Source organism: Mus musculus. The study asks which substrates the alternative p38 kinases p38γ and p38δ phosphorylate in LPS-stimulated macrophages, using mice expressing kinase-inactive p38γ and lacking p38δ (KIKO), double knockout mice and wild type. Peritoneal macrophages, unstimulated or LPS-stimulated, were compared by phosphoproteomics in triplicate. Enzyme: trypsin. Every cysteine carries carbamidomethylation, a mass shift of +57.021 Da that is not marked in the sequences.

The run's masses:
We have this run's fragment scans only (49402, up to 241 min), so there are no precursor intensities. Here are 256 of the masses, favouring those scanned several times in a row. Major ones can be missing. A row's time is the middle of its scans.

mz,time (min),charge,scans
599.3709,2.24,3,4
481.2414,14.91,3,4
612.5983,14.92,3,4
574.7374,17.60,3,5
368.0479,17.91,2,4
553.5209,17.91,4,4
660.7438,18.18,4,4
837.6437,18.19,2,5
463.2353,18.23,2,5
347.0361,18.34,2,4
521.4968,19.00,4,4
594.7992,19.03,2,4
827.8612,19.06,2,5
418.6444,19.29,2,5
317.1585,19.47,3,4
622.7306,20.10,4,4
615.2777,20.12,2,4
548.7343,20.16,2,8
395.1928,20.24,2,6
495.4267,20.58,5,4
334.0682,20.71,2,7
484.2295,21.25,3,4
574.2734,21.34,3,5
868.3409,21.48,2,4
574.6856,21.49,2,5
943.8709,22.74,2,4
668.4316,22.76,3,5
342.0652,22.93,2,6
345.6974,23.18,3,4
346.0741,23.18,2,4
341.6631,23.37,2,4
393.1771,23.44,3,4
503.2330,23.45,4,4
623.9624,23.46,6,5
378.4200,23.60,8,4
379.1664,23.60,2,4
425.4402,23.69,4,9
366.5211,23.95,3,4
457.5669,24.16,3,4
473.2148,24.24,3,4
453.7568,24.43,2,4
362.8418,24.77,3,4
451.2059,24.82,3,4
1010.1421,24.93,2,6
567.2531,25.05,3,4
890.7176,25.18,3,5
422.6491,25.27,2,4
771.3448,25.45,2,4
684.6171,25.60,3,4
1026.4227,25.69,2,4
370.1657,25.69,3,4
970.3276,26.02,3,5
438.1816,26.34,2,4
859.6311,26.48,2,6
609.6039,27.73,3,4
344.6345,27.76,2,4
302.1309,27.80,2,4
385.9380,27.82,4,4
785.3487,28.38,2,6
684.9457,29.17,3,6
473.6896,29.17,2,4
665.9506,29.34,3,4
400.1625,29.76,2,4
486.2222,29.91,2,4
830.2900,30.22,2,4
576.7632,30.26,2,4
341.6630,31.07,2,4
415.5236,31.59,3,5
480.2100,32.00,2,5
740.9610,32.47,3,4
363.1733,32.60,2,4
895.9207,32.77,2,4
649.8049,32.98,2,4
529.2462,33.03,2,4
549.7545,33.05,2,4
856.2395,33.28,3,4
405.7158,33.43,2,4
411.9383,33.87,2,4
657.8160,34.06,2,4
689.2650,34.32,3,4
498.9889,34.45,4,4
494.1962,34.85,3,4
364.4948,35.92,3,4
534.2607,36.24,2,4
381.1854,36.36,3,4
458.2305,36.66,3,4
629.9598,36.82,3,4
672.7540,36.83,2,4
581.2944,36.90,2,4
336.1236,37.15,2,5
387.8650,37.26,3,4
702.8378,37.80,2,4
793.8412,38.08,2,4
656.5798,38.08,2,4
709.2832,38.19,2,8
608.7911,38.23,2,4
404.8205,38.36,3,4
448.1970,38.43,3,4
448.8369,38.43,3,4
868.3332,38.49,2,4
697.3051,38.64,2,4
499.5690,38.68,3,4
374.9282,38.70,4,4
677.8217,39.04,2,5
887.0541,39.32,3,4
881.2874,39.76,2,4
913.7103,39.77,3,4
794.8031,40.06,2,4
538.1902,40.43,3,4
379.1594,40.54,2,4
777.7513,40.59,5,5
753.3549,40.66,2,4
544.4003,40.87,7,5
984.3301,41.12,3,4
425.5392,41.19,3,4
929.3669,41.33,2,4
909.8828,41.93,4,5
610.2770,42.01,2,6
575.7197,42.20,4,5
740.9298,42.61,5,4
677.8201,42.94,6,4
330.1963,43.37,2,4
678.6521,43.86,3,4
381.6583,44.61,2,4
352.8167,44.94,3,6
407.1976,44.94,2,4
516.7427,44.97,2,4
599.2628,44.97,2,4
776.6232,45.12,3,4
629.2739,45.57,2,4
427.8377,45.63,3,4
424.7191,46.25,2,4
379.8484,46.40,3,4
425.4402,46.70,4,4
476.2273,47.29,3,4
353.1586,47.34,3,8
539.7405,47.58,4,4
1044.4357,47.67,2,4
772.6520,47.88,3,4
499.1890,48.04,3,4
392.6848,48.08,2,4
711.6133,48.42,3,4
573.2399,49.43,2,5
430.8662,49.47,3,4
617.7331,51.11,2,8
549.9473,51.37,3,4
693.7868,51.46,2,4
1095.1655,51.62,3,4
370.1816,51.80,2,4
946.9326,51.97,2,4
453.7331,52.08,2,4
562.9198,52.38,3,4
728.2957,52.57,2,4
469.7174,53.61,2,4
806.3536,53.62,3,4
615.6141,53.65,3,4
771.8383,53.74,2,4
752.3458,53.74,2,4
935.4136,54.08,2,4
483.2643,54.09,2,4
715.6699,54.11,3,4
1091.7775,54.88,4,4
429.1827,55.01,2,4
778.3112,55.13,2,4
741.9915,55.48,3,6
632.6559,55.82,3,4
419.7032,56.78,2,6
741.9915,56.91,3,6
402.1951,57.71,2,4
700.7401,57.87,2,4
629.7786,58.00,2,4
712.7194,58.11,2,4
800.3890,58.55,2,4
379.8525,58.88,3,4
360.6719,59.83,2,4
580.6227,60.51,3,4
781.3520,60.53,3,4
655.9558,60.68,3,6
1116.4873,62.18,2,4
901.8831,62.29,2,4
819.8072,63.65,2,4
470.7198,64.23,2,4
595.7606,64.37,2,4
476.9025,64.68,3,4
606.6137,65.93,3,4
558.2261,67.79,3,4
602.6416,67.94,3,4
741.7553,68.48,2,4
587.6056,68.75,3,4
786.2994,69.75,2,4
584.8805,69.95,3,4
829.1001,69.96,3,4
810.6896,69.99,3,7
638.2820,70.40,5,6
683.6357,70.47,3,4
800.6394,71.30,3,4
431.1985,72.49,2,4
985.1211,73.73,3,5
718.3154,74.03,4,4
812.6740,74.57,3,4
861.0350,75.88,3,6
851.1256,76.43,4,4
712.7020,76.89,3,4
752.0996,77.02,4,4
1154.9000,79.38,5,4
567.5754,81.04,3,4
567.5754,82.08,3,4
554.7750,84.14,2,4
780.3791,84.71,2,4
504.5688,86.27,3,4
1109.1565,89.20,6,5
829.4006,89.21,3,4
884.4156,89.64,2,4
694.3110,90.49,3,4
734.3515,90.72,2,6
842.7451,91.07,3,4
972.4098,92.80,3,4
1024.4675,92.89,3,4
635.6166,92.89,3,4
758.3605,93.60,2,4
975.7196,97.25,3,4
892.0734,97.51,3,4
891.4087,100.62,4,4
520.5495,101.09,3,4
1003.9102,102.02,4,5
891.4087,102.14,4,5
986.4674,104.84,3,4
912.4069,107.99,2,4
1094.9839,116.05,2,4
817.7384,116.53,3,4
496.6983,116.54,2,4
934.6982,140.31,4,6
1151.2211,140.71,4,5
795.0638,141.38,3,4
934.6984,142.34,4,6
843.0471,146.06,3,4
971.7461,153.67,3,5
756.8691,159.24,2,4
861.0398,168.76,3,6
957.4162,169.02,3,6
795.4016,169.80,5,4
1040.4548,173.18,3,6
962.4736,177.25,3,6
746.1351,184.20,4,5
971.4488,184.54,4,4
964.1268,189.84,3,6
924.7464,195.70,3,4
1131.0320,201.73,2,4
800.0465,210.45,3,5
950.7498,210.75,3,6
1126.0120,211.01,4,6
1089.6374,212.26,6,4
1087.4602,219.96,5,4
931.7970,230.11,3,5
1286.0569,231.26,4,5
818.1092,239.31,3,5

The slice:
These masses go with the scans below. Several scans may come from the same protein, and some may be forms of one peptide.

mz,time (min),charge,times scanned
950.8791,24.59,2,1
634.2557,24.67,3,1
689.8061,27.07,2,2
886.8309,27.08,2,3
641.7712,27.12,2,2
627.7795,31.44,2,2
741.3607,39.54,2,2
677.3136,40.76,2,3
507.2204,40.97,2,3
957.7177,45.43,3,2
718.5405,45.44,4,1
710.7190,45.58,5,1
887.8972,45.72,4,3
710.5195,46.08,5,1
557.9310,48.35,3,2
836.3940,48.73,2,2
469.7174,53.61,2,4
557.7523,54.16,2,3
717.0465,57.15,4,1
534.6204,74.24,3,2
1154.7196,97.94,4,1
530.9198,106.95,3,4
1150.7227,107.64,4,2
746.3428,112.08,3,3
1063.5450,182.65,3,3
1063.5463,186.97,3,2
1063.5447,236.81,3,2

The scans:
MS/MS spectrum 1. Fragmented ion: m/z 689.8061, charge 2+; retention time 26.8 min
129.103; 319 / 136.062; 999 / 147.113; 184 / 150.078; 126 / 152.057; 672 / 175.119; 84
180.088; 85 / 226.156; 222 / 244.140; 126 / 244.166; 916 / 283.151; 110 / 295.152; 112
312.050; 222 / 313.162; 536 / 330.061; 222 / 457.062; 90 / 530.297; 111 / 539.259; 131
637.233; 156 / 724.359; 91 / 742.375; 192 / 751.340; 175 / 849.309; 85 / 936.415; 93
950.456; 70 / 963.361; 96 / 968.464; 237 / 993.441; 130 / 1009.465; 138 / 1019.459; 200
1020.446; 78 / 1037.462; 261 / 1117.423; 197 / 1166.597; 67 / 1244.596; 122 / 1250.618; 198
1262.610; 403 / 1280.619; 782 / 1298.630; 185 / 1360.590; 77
Peptide: RSS(ph)PEPDGGATPK
Estimated probability: 0.98
Peaks accounted for: y1-H2O = 129.103 | y1 = 147.113 | y2-H2O = 226.156 | b2 = 244.140 | y2 = 244.166 | b3-H3PO4 = 313.162 | y6 = 530.297 | b5-H3PO4 = 539.259 | b5 = 637.233 | y8-H2O = 724.359 | y8 = 742.375 | b7-H3PO4 = 751.340 | b7 = 849.309 | b10-H3PO4 = 936.415 | y10-H2O = 950.456 | b9 = 963.361 | y10 = 968.464 | b11-H3PO4 = 1037.462 | b11-H2O = 1117.423

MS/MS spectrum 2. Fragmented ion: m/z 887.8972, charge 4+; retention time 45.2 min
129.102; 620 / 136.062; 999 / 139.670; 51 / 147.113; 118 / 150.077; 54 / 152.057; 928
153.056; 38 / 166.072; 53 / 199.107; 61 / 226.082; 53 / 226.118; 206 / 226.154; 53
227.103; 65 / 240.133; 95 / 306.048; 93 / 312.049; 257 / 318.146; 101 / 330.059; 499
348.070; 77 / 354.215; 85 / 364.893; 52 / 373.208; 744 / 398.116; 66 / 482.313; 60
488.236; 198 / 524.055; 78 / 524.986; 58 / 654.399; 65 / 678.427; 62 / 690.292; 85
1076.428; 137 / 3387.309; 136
Peptide: KPQKPVKEEQS(ph)GPVDEKGNDSDGEAESDDPEK
Estimated probability: 0.50
Competing matches: KPQKPVKEEQSGPVDEKGNDS(ph)DGEAESDDPEK [0.40]
Localization is not certain.
Peaks accounted for, assuming the first: y1-H2O = 129.102 | y1 = 147.113 | b2 = 226.154 | b3 = 354.215 | y3 = 373.208 | b4 = 482.313 | y4 = 488.236 | b6 = 678.427 | y6 = 690.292 | y10 = 1076.428

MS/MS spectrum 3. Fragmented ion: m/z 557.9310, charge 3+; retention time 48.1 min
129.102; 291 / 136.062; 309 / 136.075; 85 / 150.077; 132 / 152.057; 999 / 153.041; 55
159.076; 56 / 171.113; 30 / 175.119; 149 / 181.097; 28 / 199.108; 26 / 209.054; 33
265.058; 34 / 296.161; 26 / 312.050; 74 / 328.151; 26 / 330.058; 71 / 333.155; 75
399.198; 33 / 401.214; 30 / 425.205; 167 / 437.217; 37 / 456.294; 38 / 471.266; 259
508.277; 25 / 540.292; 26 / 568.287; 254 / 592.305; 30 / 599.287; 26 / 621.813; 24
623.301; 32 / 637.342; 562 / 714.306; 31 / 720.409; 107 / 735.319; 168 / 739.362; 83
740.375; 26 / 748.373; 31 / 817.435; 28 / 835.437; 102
Peptide: DAKPPTEPTPS(ph)PQAR
Estimated probability: 0.90
Peaks accounted for: a2 = 159.076 | y1 = 175.119 | PPT internal = 296.161 | PTE internal = 328.151 | PPTE internal = 425.205 | y4 = 471.266 | y5-H3PO4 = 540.292 | b6-H2O = 592.305 | PPTEPT internal = 623.301 | y6-H3PO4 = 637.342 | y6 = 735.319 | b7 = 739.362 | y8-H3PO4 = 835.437

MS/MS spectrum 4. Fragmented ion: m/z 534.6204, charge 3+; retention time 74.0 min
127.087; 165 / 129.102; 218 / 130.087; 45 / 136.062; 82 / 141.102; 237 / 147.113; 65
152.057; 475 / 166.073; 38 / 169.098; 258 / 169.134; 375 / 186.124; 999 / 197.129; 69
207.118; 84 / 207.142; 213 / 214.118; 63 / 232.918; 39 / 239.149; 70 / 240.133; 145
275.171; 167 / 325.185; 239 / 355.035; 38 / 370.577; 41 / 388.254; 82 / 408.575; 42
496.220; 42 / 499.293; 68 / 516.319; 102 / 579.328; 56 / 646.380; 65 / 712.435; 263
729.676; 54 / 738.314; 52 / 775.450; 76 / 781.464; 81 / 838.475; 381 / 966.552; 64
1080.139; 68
Peptide: NVPVQKGS(ph)PVQLGAK
Estimated probability: 0.99
Peaks accounted for: y1-H2O = 129.102 | y1-NH3 = 130.087 | y1 = 147.113 | VP-CO internal = 169.134 | a2 = 186.124 | VP internal = 197.129 | b2 = 214.118 | y3 = 275.171 | b6-NH3(2+) = 325.185 | y4 = 388.254 | y5 = 516.319 | y7 = 712.435 | y8-H3PO4 = 781.464 | y9-H3PO4 = 838.475

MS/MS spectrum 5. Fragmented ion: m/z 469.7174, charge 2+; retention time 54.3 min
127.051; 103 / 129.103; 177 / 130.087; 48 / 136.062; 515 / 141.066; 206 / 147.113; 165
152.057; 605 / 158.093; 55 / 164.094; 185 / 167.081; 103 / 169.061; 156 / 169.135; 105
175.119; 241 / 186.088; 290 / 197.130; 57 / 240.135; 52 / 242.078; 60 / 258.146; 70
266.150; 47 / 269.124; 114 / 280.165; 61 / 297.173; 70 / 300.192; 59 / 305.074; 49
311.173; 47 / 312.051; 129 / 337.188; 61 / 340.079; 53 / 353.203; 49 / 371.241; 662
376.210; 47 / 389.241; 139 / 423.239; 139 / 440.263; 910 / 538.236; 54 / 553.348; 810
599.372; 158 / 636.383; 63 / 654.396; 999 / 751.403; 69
Peptide: GDS(ph)PIIEK
Estimated probability: 0.90
Peaks accounted for: y1-H2O = 129.103 | y1-NH3 = 130.087 | y1 = 147.113 | b3-H3PO4 = 242.078 | y2-H2O = 258.146 | y5(2+) = 300.192 | y3 = 389.241 | y5 = 599.372

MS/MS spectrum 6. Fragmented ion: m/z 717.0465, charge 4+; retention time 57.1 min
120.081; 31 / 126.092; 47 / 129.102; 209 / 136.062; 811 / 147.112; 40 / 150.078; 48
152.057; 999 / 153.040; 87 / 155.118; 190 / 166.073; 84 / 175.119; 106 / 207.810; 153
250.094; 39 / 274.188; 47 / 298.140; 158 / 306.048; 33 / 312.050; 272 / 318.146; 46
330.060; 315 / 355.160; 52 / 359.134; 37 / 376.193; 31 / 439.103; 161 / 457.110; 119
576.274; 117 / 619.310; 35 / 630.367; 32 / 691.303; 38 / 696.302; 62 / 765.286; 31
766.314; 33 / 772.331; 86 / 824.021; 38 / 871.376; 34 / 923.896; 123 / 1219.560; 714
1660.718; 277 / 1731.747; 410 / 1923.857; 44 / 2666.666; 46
Peptide: S(ph)LDGVSENHDAGPDGDKREDDAESGGR
Estimated probability: 0.85
Competing matches: something unlisted [0.15]
Peaks accounted for: y1 = 175.119 | b3-H3PO4 = 298.140 | b4-H3PO4 = 355.160 | y4 = 376.193 | y6 = 576.274 | y7 = 691.303 | y13(2+) = 696.302 | y24(3+) = 824.021 | y18(2+) = 923.896 | y11 = 1219.560 | y16 = 1660.718 | y17 = 1731.747

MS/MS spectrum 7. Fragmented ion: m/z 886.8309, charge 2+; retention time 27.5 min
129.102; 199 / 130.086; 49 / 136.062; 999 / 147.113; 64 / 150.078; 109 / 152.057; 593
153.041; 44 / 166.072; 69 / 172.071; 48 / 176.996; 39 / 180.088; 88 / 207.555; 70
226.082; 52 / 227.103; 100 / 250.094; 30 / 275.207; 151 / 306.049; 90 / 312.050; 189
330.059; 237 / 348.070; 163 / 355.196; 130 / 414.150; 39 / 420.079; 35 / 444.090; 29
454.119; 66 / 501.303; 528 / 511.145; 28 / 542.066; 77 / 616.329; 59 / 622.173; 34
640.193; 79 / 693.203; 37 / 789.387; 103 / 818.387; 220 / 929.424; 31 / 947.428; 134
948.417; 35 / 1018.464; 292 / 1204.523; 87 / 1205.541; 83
Peptide: GNDS(ph)DGEAESDDPEKK
Estimated probability: 0.99
Peaks accounted for: y1-H2O = 129.102 | y1-NH3 = 130.086 | y1 = 147.113 | b2 = 172.071 | y2 = 275.207 | PEK internal = 355.196 | y4 = 501.303 | y5 = 616.329 | y7 = 818.387 | y8-H2O = 929.424 | y8 = 947.428 | y9 = 1018.464 | y11 = 1204.523

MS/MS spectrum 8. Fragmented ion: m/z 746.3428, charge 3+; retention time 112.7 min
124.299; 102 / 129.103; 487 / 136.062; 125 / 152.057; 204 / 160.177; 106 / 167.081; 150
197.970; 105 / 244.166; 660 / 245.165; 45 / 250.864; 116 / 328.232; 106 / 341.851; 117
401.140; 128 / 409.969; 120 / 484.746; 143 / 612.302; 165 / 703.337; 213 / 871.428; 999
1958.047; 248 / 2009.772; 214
Peptide: KNLFDNQGNAS(ph)PPAGPSSMPK
Estimated probability: 0.60
Competing matches: something unlisted [0.40]
Peaks accounted for: y1-H2O = 129.103 | y2 = 244.166 | a3 = 328.232 | y10(2+) = 484.746 | y7 = 703.337 | y9 = 871.428

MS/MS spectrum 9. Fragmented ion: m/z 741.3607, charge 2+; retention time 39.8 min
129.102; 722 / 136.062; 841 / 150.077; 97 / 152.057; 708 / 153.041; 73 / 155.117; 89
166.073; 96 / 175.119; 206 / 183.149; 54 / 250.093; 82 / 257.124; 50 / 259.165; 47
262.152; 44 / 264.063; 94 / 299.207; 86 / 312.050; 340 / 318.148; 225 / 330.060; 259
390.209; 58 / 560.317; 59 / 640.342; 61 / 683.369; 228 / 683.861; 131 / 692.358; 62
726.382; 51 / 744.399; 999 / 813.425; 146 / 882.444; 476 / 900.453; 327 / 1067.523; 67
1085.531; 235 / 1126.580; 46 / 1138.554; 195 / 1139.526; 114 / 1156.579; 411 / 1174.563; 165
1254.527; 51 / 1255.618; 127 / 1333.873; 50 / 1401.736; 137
Peptide: KVAGQSS(ph)PSGIQSR
Estimated probability: 0.98
Peaks accounted for: y1 = 175.119 | AGQ internal = 257.124 | y2 = 262.152 | b3 = 299.207 | y3 = 390.209 | y5 = 560.317 | b7-H3PO4 = 640.342 | y7-H2O = 726.382 | y7 = 744.399 | y8-H3PO4 = 813.425 | y9-H3PO4 = 900.453 | y11-H3PO4 = 1085.531 | y12-H3PO4 = 1156.579

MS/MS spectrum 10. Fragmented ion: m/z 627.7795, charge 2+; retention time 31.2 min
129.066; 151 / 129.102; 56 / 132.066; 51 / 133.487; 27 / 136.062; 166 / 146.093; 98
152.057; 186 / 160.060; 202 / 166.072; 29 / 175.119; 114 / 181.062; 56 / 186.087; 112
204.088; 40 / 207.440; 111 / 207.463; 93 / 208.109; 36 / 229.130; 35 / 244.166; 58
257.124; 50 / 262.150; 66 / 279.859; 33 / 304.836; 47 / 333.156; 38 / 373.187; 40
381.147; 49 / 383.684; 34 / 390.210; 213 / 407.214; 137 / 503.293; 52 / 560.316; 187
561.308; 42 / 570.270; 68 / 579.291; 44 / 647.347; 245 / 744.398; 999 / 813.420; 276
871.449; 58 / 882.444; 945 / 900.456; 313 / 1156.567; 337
Against scan 9, the neutral mass is about 227.16 Da lighter. The peaks in common include scan 9's y1, y2, y3, y5 and y7.
Peptide: AGQSS(ph)PSGIQSR
Estimated probability: 0.99
Peaks accounted for: b2 = 129.066 | y1 = 175.119 | GQ internal = 186.087 | a3 = 229.130 | b3 = 257.124 | y2 = 262.150 | y3-NH3 = 373.187 | y3 = 390.210 | y8-H3PO4(2+) = 407.214 | y4 = 503.293 | y5 = 560.316 | y6 = 647.347 | y7 = 744.398 | y8-H3PO4 = 813.420 | y9-H3PO4 = 900.456

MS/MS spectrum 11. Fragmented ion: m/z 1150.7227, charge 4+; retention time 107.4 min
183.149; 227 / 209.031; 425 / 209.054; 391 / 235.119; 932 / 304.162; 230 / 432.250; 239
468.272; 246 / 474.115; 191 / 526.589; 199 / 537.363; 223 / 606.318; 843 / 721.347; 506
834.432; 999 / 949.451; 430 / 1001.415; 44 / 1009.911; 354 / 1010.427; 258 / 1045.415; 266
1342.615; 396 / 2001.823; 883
Peptide: HPINDENQDGVMHSDGTGNLEEEQES(ph)EGETYEDIDSSKER
Estimated probability: 0.40
Competing matches: HPINDENQDGVMHS(ph)DGTGNLEEEQESEGETYEDIDSSKER [0.10]; HPINDENQDGVMHSDGT(ph)GNLEEEQESEGETYEDIDSSKER [0.05]; something unlisted [0.45]
Localization is not certain.
Peaks accounted for, assuming the first: b2 = 235.119 | y2 = 304.162 | y3 = 432.250 | y5 = 606.318 | y6 = 721.347 | y7 = 834.432 | y8 = 949.451 | b19-NH3(2+) = 1001.415 | b19(2+) = 1009.911 | b9-H2O = 1045.415 | y11 = 1342.615 | b19-NH3 = 2001.823

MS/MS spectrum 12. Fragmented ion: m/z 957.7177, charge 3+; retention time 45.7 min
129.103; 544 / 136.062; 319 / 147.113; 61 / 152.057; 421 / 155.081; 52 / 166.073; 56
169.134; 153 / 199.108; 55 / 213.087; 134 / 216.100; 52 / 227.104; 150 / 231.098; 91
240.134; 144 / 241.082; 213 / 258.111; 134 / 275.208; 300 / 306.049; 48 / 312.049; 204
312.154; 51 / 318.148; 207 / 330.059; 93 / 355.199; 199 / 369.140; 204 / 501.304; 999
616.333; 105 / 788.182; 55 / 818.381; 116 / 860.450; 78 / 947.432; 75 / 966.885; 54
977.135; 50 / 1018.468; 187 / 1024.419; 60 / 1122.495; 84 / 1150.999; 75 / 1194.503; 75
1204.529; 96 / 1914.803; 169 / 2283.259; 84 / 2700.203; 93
Compared with scan 7, the neutral mass is about 1098.48 Da heavier. The peaks in common include scan 7's y1, y2, y4, y5, y7, y8, y9 and y11.
Peptide: EEQSGPVDEKGNDS(ph)DGEAESDDPEKK
Estimated probability: 0.55
Competing matches: EEQS(ph)GPVDEKGNDSDGEAESDDPEKK [0.35]
Localization is not certain.
Peaks accounted for, assuming the first: y1-H2O = 129.103 | y1 = 147.113 | a2 = 231.098 | b2-H2O = 241.082 | GEA internal = 258.111 | y2 = 275.208 | PVD internal = 312.154 | PEK internal = 355.199 | b3-H2O = 369.140 | y4 = 501.304 | y5 = 616.333 | y7 = 818.381 | y8 = 947.432 | y9 = 1018.468 | y11 = 1204.529

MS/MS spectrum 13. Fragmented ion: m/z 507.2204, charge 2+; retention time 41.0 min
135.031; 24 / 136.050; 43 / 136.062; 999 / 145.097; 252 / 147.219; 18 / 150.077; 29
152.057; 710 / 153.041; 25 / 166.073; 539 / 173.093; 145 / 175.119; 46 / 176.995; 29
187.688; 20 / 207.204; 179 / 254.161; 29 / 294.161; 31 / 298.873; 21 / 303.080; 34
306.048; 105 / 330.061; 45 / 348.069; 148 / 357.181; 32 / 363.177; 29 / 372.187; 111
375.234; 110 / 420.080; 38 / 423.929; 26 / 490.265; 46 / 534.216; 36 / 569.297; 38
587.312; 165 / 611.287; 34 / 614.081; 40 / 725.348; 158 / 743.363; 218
Peptide: TASS(ph)PDSLR
Estimated probability: 0.60
Competing matches: TAS(ph)SPDSLR [0.40]
Localization is not certain.
Peaks accounted for, assuming the first: a2 = 145.097 | b2 = 173.093 | y1 = 175.119 | y5(2+) = 294.161 | y7-H3PO4(2+) = 372.187 | y3 = 375.234 | y4 = 490.265 | y5-H2O = 569.297 | y5 = 587.312 | y7-H3PO4 = 743.363

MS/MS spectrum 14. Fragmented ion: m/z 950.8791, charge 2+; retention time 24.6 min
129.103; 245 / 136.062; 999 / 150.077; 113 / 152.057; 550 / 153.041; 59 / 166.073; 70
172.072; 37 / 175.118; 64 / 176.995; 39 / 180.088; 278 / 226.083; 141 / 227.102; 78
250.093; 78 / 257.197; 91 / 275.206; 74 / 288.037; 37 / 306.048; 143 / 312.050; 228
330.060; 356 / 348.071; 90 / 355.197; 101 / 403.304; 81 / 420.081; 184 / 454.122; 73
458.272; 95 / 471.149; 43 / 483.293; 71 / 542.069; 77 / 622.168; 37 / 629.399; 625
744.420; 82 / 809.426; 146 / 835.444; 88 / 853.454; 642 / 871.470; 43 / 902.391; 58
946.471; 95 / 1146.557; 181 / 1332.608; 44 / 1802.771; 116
Against scan 7, this peptide measures about 128.10 Da heavier. Shared peaks include that scan's b2 and y2. Moved by the same mass: scan 7's y4 to 629.399 (y5 here), y5 to 744.420 (y6 here), y7 to 946.471 (y8 here), y9 to 1146.557 (y10 here), y11 to 1332.608 (y12 here).
Peptide: GNDS(ph)DGEAESDDPEKKK
Estimated probability: 0.99
Peaks accounted for: y1-H2O = 129.103 | b2 = 172.072 | y2-H2O = 257.197 | y2 = 275.206 | y3 = 403.304 | b5-H3PO4 = 471.149 | y5 = 629.399 | y6 = 744.420 | y8 = 946.471 | y10 = 1146.557 | y12 = 1332.608

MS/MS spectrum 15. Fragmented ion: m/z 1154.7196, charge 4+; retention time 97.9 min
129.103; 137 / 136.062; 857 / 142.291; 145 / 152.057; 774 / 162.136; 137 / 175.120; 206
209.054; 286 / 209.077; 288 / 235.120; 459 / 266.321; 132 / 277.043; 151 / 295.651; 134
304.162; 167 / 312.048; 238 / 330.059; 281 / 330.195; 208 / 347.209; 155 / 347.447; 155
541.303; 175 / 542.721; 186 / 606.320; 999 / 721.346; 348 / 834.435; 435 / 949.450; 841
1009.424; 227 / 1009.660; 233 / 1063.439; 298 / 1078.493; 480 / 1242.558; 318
Peptide: HPINDENQDGVM(ox)HSDGTGNLEEEQES(ph)EGETYEDIDSSKER
Estimated probability: 0.20
Competing matches: HPINDENQDGVM(ox)HS(ph)DGTGNLEEEQESEGETYEDIDSSKER [0.20]; HPINDENQDGVM(ox)HSDGT(ph)GNLEEEQESEGETYEDIDSSKER [0.10]; HPINDENQDGVM(ox)HSDGTGNLEEEQESEGET(ph)YEDIDSSKER [0.05]; something unlisted [0.45]
Localization is not certain.
Peaks accounted for, assuming the first: y1 = 175.120 | b2 = 235.120 | y2 = 304.162 | b3-H2O = 330.195 | y5 = 606.320 | y6 = 721.346 | y7 = 834.435 | y8 = 949.450 | b9 = 1063.439 | y9 = 1078.493

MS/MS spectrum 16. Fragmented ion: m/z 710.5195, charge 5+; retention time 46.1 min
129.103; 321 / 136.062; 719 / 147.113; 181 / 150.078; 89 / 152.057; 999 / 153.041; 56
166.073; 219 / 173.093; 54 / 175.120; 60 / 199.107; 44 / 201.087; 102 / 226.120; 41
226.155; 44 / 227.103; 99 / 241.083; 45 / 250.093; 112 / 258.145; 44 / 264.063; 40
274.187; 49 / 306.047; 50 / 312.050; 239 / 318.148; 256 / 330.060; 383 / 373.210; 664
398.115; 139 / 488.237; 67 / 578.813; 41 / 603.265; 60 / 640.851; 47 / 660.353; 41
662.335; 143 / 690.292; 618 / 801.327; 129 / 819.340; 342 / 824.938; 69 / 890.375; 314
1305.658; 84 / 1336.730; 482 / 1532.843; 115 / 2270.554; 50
Peptide: KPQKPVKEEQSGPVDEKGNDS(ph)DGEAESDDPEK
Estimated probability: 0.85
Competing matches: something unlisted [0.15]
Peaks accounted for: y1-H2O = 129.103 | y1 = 147.113 | EA-CO internal = 173.093 | PE-CO internal = 199.107 | EA internal = 201.087 | PQ internal = 226.120 | b2 = 226.155 | PE internal = 227.103 | y2-H2O = 258.145 | y3 = 373.210 | y4 = 488.237 | y5 = 603.265 | b12-NH3(2+) = 660.353 | y6 = 690.292 | y7-H2O = 801.327 | y7 = 819.340 | y8 = 890.375 | b12 = 1336.730 | b14 = 1532.843

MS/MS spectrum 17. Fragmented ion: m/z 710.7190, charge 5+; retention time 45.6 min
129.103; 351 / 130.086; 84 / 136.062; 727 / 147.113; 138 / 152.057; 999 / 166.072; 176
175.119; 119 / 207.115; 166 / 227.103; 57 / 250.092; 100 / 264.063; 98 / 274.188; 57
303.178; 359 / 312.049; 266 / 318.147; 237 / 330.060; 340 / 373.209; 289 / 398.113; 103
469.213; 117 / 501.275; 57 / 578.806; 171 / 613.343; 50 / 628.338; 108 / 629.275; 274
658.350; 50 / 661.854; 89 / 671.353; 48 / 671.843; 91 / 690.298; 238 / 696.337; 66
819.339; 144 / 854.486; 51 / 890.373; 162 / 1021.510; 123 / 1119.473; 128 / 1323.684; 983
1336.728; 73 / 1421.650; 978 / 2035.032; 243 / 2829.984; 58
Peptide: KPQKPVKEEQSGPVDEKGNDS(ph)DGEAESDDPEK via the M+1 peak
Estimated probability: 0.50
Competing matches: KPQKPVKEEQS(ph)GPVDEKGNDSDGEAESDDPEK via the M+1 peak [0.10]; something unlisted [0.40]
Localization is not certain.
Peaks accounted for, assuming the first: y1-H2O = 129.103 | y1-NH3 = 130.086 | y1 = 147.113 | y3 = 373.209 | y6 = 690.298 | y7 = 819.339 | y8 = 890.373 | b12 = 1336.728

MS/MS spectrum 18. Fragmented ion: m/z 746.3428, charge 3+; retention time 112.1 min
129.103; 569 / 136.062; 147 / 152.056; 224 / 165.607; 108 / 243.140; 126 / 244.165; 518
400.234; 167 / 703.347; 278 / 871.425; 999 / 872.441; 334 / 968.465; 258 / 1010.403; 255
Peptide: KNLFDNQGNAS(ph)PPAGPSSMPK
Estimated probability: 0.60
Competing matches: something unlisted [0.40]
Peaks accounted for: y1-H2O = 129.103 | y2 = 244.165 | y7 = 703.347 | y9 = 871.425

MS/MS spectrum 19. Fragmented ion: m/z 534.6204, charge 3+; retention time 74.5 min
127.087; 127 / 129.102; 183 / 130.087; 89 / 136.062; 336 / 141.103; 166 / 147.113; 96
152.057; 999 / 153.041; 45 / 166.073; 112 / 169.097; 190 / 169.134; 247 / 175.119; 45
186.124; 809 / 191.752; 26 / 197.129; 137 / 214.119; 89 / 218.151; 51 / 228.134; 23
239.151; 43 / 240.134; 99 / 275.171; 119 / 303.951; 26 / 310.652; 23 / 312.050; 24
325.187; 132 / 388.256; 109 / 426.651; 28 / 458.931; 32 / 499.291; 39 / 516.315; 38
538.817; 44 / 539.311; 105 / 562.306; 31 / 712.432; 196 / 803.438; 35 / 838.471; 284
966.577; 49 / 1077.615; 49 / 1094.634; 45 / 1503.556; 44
The same precursor as scan 4. Recurring here: scan 4's b2, y1, y3, y4, y5 and y7.
Peptide: NVPVQKGS(ph)PVQLGAK
Estimated probability: 0.99
Peaks accounted for: y1-H2O = 129.102 | y1-NH3 = 130.087 | y1 = 147.113 | a2 = 186.124 | b2 = 214.119 | y2 = 218.151 | y3 = 275.171 | b6-NH3(2+) = 325.187 | y4 = 388.256 | y5-NH3 = 499.291 | y5 = 516.315 | y7 = 712.432 | y9-H3PO4 = 838.471 | y10-H3PO4 = 966.577 | y11-H3PO4 = 1094.634

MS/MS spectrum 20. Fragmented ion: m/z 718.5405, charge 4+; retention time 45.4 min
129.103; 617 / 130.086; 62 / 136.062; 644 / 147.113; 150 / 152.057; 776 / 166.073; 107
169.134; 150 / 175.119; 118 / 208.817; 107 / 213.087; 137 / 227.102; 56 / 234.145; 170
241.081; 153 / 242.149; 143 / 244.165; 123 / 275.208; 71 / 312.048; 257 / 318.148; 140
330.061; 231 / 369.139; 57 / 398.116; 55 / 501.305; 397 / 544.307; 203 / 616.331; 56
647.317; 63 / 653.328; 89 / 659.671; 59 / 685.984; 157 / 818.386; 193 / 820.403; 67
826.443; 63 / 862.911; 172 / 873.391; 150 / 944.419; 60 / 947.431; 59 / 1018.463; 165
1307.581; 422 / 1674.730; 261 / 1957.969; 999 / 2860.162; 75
Relative to scan 7, the neutral mass is about 1098.49 Da heavier. Recurring here: that scan's y1, y2, y4, y5, y7, y8 and y9.
Peptide: EEQSGPVDEKGNDS(ph)DGEAESDDPEKK
Estimated probability: 0.55
Competing matches: EEQS(ph)GPVDEKGNDSDGEAESDDPEKK [0.35]
Localization is not certain.
Peaks accounted for, assuming the first: y1-H2O = 129.103 | y1-NH3 = 130.086 | y1 = 147.113 | b2-H2O = 241.081 | y4-H2O(2+) = 242.149 | y2 = 275.208 | b3-H2O = 369.139 | y4 = 501.305 | y5 = 616.331 | y7 = 818.386 | y8 = 947.431 | y9 = 1018.463

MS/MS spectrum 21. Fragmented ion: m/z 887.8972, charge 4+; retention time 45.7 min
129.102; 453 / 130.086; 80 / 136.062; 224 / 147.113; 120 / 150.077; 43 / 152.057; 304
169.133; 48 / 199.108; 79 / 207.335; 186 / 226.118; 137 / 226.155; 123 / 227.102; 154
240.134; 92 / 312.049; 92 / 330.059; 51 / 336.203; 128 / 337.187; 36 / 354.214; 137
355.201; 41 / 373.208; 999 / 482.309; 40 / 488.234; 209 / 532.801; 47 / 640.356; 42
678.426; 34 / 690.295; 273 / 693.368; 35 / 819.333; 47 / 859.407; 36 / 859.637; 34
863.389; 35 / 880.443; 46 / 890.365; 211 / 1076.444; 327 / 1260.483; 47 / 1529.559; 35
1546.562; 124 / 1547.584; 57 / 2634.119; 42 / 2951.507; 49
The same neutral mass as scan 16, at another charge and at about the same time. Recurring here: scan 16's b2, y1, y3, y4, y6, y7 and y8.
Peptide: KPQKPVKEEQSGPVDEKGNDS(ph)DGEAESDDPEK
Estimated probability: 0.90
Peaks accounted for: y1-H2O = 129.102 | y1-NH3 = 130.086 | y1 = 147.113 | PE-CO internal = 199.108 | PQ internal = 226.118 | b2 = 226.155 | PE internal = 227.102 | b3-H2O = 336.203 | b3-NH3 = 337.187 | b3 = 354.214 | y3-H2O = 355.201 | y3 = 373.208 | b4 = 482.309 | y4 = 488.234 | b9(2+) = 532.801 | b11(2+) = 640.356 | b6 = 678.426 | y6 = 690.295 | y7 = 819.333 | parent-H3PO4(4+) = 863.389 | b16-NH3(2+) = 880.443 | y8 = 890.365 | y10 = 1076.444 | y12-H3PO4 = 1260.483 | y15-H3PO4 = 1546.562

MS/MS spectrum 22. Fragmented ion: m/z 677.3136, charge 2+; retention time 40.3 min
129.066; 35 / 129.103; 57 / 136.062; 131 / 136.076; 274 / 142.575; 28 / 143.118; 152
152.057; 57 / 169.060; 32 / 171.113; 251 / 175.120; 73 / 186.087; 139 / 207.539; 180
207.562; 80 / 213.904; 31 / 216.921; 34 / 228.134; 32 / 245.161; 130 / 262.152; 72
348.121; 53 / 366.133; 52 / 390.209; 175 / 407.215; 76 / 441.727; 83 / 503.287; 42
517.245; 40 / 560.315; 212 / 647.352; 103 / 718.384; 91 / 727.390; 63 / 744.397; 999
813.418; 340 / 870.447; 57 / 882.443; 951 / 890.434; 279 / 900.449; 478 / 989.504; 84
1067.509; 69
Compared with scan 10, the neutral mass is about 99.07 Da heavier. The peaks in common include scan 10's y1, y2, y3, y4, y5, y6 and y7. Moved by the same mass: scan 10's b2 to 228.134 (b3 here).
Peptide: VAGQSS(ph)PSGIQSR
Estimated probability: 0.99
Peaks accounted for: AG internal = 129.066 | a2 = 143.118 | b2 = 171.113 | y1 = 175.120 | GQ internal = 186.087 | b3 = 228.134 | y2 = 262.152 | y3 = 390.209 | y8-H3PO4(2+) = 407.215 | y4 = 503.287 | y5 = 560.315 | y6 = 647.352 | y7 = 744.397 | y8-H3PO4 = 813.418 | y9-H3PO4 = 900.449

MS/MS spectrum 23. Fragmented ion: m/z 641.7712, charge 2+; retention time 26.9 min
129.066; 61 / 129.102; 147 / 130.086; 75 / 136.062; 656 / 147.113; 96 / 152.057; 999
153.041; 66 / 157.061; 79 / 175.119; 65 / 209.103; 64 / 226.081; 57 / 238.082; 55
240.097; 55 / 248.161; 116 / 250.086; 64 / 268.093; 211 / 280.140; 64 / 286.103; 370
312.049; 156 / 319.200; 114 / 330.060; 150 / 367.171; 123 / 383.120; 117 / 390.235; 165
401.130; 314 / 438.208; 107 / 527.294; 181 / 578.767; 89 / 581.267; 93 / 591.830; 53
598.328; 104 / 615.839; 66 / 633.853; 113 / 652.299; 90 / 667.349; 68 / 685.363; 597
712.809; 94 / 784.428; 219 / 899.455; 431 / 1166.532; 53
Peptide: S(ph)SEDVSAHAATK
Estimated probability: 0.60
Competing matches: SS(ph)EDVSAHAATK [0.35]
Localization is not certain.
Peaks accounted for, assuming the first: y1-H2O = 129.102 | y1-NH3 = 130.086 | y1 = 147.113 | b2-H3PO4 = 157.061 | AH internal = 209.103 | y2 = 248.161 | AHA internal = 280.140 | b3-H3PO4 = 286.103 | y3 = 319.200 | SAHA internal = 367.171 | y4 = 390.235 | b4-H3PO4 = 401.130 | y5 = 527.294 | y6 = 598.328 | y7-H2O = 667.349 | y7 = 685.363 | y8 = 784.428 | y9 = 899.455

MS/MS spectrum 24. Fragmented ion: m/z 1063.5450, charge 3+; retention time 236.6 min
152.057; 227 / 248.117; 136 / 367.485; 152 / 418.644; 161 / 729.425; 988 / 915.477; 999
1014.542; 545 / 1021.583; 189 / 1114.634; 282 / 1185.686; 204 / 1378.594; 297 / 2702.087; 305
Peptide: ILTVEDHYYEGGIGEAVSAAVVGEPGVTVTR
Estimated probability: 0.60
Competing matches: something unlisted [0.40]
Peaks accounted for: y7 = 729.425 | y9 = 915.477 | y10 = 1014.542

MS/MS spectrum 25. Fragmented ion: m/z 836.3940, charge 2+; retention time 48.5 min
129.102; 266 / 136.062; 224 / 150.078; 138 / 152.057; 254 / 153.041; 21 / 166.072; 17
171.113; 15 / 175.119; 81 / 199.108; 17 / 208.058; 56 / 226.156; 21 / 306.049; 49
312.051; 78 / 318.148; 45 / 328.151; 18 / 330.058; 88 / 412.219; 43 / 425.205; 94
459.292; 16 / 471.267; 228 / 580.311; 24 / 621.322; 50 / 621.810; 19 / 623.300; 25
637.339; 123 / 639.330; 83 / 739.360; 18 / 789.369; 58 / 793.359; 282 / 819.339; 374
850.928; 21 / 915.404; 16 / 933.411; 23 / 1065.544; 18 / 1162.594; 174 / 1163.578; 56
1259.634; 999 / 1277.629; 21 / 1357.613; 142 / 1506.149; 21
Same neutral mass as scan 3, at another charge and at about the same time. Recurring here: that scan's b7, y1 and y4.
Peptide: DAKPPTEPTPS(ph)PQAR
Estimated probability: 0.95
Peaks accounted for: PT-CO internal = 171.113 | y1 = 175.119 | PT internal = 199.108 | KP internal = 226.156 | PTE internal = 328.151 | b4 = 412.219 | PPTE internal = 425.205 | y4 = 471.267 | PPTEPT internal = 623.300 | y6-H3PO4 = 637.339 | b7 = 739.360 | y7-NH3 = 819.339 | y8-H2O = 915.404 | y8 = 933.411 | y11-H3PO4 = 1162.594 | y12-H3PO4 = 1259.634 | y12 = 1357.613

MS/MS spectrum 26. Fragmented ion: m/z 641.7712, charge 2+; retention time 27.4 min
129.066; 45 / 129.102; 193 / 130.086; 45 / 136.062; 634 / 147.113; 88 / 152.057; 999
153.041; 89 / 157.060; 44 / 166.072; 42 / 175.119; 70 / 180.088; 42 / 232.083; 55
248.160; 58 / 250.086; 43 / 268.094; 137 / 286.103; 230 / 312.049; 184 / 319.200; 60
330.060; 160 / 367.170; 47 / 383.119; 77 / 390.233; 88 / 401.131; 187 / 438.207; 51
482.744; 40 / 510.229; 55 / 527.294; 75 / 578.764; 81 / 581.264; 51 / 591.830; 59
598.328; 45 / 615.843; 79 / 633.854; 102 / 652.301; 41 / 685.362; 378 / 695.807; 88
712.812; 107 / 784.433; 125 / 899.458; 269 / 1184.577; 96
Peptide: S(ph)SEDVSAHAATK
Estimated probability: 0.55
Competing matches: SS(ph)EDVSAHAATK [0.40]
Localization is not certain.
Peaks accounted for, assuming the first: y1-H2O = 129.102 | y1-NH3 = 130.086 | y1 = 147.113 | b2-H3PO4 = 157.060 | y2 = 248.160 | b3-H3PO4 = 286.103 | y3 = 319.200 | SAHA internal = 367.170 | y4 = 390.233 | b4-H3PO4 = 401.131 | y5 = 527.294 | y6 = 598.328 | y7 = 685.362 | y8 = 784.433 | y9 = 899.458

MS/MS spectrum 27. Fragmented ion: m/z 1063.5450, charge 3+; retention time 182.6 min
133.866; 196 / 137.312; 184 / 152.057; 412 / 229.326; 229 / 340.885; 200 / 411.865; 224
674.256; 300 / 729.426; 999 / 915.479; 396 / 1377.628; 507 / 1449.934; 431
Peptide: ILTVEDHYYEGGIGEAVSAAVVGEPGVTVTR
Estimated probability: 0.60
Competing matches: something unlisted [0.40]
Peaks accounted for: y7 = 729.426 | y9 = 915.479 | b12 = 1377.628

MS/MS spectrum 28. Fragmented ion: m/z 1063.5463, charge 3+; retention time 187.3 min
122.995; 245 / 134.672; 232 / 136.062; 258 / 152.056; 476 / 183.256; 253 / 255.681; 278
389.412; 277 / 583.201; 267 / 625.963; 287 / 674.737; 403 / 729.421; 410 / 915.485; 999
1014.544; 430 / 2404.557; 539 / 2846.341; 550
Peptide: ILTVEDHYYEGGIGEAVSAAVVGEPGVTVTR
Estimated probability: 0.60
Competing matches: something unlisted [0.40]
Peaks accounted for: y7 = 729.421 | y9 = 915.485 | y10 = 1014.544

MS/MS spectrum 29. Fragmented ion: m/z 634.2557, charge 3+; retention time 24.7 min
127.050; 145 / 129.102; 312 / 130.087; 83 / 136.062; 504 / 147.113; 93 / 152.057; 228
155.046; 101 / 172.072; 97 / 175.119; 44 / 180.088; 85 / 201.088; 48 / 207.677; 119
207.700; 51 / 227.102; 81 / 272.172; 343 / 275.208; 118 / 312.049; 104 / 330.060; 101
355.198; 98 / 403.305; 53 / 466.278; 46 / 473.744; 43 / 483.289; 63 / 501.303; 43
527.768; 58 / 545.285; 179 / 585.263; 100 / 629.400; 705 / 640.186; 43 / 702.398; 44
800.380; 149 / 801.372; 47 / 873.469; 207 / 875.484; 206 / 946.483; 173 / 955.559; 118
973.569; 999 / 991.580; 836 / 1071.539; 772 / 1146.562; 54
The same neutral mass as scan 14, in a different charge state and at about the same time. Shared peaks include that scan's b2, y2, y3, y5, y8 and y10.
Peptide: GNDS(ph)DGEAESDDPEKKK
Estimated probability: 0.90
Peaks accounted for: y1-H2O = 129.102 | y1-NH3 = 130.087 | y1 = 147.113 | b2-NH3 = 155.046 | b2 = 172.072 | y2 = 275.208 | y3 = 403.305 | y8(2+) = 473.744 | y5 = 629.400 | y8 = 946.483 | y10 = 1146.562

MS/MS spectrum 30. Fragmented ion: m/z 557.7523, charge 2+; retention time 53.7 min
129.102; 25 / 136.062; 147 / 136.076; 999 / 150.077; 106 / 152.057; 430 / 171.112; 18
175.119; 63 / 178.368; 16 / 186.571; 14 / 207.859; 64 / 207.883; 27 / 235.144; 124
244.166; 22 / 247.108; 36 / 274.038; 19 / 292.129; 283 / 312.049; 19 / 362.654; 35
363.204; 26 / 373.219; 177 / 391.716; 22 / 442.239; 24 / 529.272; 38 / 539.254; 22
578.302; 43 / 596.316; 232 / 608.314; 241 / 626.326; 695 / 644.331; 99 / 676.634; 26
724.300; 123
Peptide: GAYVPSS(ph)PTR
Estimated probability: 0.70
Competing matches: GAYVPS(ph)SPTR [0.10]; something unlisted [0.20]
Localization is not certain.
Peaks accounted for, assuming the first: imm Y = 136.076 | y1 = 175.119 | b3 = 292.129 | y6(2+) = 362.654 | y7-H3PO4(2+) = 363.204 | y3 = 373.219 | y4-H3PO4 = 442.239 | y5-H3PO4 = 529.272 | y6-H3PO4 = 626.326 | y6 = 724.300

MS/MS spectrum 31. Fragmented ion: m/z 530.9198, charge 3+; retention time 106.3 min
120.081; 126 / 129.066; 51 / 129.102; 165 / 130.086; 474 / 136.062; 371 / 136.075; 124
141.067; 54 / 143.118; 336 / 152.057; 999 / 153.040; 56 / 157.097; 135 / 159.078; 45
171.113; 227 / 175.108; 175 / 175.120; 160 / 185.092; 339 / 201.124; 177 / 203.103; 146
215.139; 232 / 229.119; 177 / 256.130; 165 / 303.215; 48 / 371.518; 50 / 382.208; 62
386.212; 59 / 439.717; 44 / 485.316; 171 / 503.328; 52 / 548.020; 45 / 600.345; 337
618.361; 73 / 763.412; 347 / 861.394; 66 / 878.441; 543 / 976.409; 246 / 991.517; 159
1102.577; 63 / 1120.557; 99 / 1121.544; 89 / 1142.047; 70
Peptide: TTAVEIDYDS(ph)LKR
Estimated probability: 0.99
Peaks accounted for: imm Y = 136.075 | AV-CO internal = 143.118 | AV internal = 171.113 | a2 = 175.108 | y1 = 175.120 | b2-H2O = 185.092 | VE-CO internal = 201.124 | b2 = 203.103 | VE internal = 229.119 | b3-H2O = 256.130 | y2 = 303.215 | y6-H3PO4(2+) = 382.208 | y7-H3PO4(2+) = 439.717 | y4-H3PO4 = 485.316 | y5-H3PO4 = 600.345 | y6-H3PO4 = 763.412 | y6 = 861.394 | y7-H3PO4 = 878.441 | y7 = 976.409 | y8-H3PO4 = 991.517 | y9-H3PO4 = 1120.557

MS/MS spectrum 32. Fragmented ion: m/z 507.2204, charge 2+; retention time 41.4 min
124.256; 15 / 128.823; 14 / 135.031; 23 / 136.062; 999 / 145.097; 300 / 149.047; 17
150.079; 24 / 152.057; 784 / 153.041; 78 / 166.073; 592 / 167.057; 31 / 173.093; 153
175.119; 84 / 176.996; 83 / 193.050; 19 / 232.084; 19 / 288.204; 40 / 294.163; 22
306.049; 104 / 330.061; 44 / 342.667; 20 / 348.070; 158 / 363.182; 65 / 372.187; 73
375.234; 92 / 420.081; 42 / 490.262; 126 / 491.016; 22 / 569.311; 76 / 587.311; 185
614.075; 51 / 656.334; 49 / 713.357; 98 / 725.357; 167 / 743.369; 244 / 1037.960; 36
Peptide: TASS(ph)PDSLR
Estimated probability: 0.90
Competing matches: TAS(ph)SPDSLR [0.10]
Localization is not certain.
Peaks accounted for, assuming the first: a2 = 145.097 | b2 = 173.093 | y1 = 175.119 | y2 = 288.204 | y5(2+) = 294.163 | y7-H3PO4(2+) = 372.187 | y3 = 375.234 | y4 = 490.262 | y5-H2O = 569.311 | y5 = 587.311 | y6-H3PO4 = 656.334 | y7-H3PO4 = 743.369

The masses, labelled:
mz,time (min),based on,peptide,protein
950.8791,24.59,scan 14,GNDS(ph)DGEAESDDPEKKK,Vps4b
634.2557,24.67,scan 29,GNDS(ph)DGEAESDDPEKKK,Vps4b
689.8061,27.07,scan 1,RSS(ph)PEPDGGATPK,Sh2b2
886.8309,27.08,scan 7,GNDS(ph)DGEAESDDPEKK,Vps4b
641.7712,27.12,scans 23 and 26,S(ph)SEDVSAHAATK (site uncertain),Sh2b2
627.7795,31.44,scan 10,AGQSS(ph)PSGIQSR,Fyb1
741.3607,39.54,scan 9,KVAGQSS(ph)PSGIQSR,Fyb1
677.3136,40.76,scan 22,VAGQSS(ph)PSGIQSR,Fyb1
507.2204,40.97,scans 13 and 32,TASS(ph)PDSLR (site uncertain),Plxna1
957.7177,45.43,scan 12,EEQSGPVDEKGNDS(ph)DGEAESDDPEKK (site uncertain),Vps4b
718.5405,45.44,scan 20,EEQSGPVDEKGNDS(ph)DGEAESDDPEKK (site uncertain),Vps4b
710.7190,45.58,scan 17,KPQKPVKEEQSGPVDEKGNDS(ph)DGEAESDDPEK via the M+1 peak (only a guess),"Vps4b, if the peptide is right"
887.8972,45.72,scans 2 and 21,KPQKPVKEEQSGPVDEKGNDS(ph)DGEAESDDPEK,Vps4b
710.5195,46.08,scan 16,KPQKPVKEEQSGPVDEKGNDS(ph)DGEAESDDPEK,Vps4b
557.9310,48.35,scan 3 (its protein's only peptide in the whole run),DAKPPTEPTPS(ph)PQAR,P2ry2 (rests on one peptide)
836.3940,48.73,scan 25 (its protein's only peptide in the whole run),DAKPPTEPTPS(ph)PQAR,P2ry2 (rests on one peptide)
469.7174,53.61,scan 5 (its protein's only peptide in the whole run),GDS(ph)PIIEK,Phf11 (rests on one peptide)
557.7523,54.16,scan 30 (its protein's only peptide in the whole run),GAYVPSS(ph)PTR (uncertain),"Wipi2, if the peptide is right (rests on one peptide)"
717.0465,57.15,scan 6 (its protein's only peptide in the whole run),S(ph)LDGVSENHDAGPDGDKREDDAESGGR,Epb41l1 (rests on one peptide)
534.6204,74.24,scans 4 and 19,NVPVQKGS(ph)PVQLGAK,Fyb1
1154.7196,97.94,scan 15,HPINDENQDGVM(ox)HSDGTGNLEEEQES(ph)EGETYEDIDSSKER (only a guess),"Fyb1, if the peptide is right"
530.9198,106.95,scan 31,TTAVEIDYDS(ph)LKR,Fyb1
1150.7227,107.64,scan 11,HPINDENQDGVMHSDGTGNLEEEQES(ph)EGETYEDIDSSKER (only a guess),"Fyb1, if the peptide is right"
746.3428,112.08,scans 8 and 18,KNLFDNQGNAS(ph)PPAGPSSMPK (uncertain),"Fyb1, if the peptide is right"
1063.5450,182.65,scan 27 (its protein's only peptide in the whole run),ILTVEDHYYEGGIGEAVSAAVVGEPGVTVTR (uncertain),"Tkt, if the peptide is right (rests on one peptide)"
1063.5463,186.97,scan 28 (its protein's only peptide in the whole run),ILTVEDHYYEGGIGEAVSAAVVGEPGVTVTR (uncertain),"Tkt, if the peptide is right (rests on one peptide)"
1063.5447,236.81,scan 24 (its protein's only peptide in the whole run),ILTVEDHYYEGGIGEAVSAAVVGEPGVTVTR (uncertain),"Tkt, if the peptide is right (rests on one peptide)"

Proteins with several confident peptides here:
- Scans 1, 23 and 26: 2 peptides of SH2B adapter protein 2 (Sh2b2, Q9JID9). These scans cover residues 106-117 and 144-156 of its 621 residues.
- Scans 2, 7, 12, 14, 16, 20, 21 and 29: 4 peptides of Vacuolar protein sorting-associated protein 4B (Vps4b, P46467). These scans cover residues 82-115 of its 444 residues. Scan 17 may belong here too.
- Scans 4, 9, 10, 19, 22 and 31: 5 peptides of FYN-binding protein 1 (Fyb1, O35601). These scans cover residues 22-35, 215-229 and 552-564 of its 819 residues. Scans 8, 11, 15 and 18 may belong here too.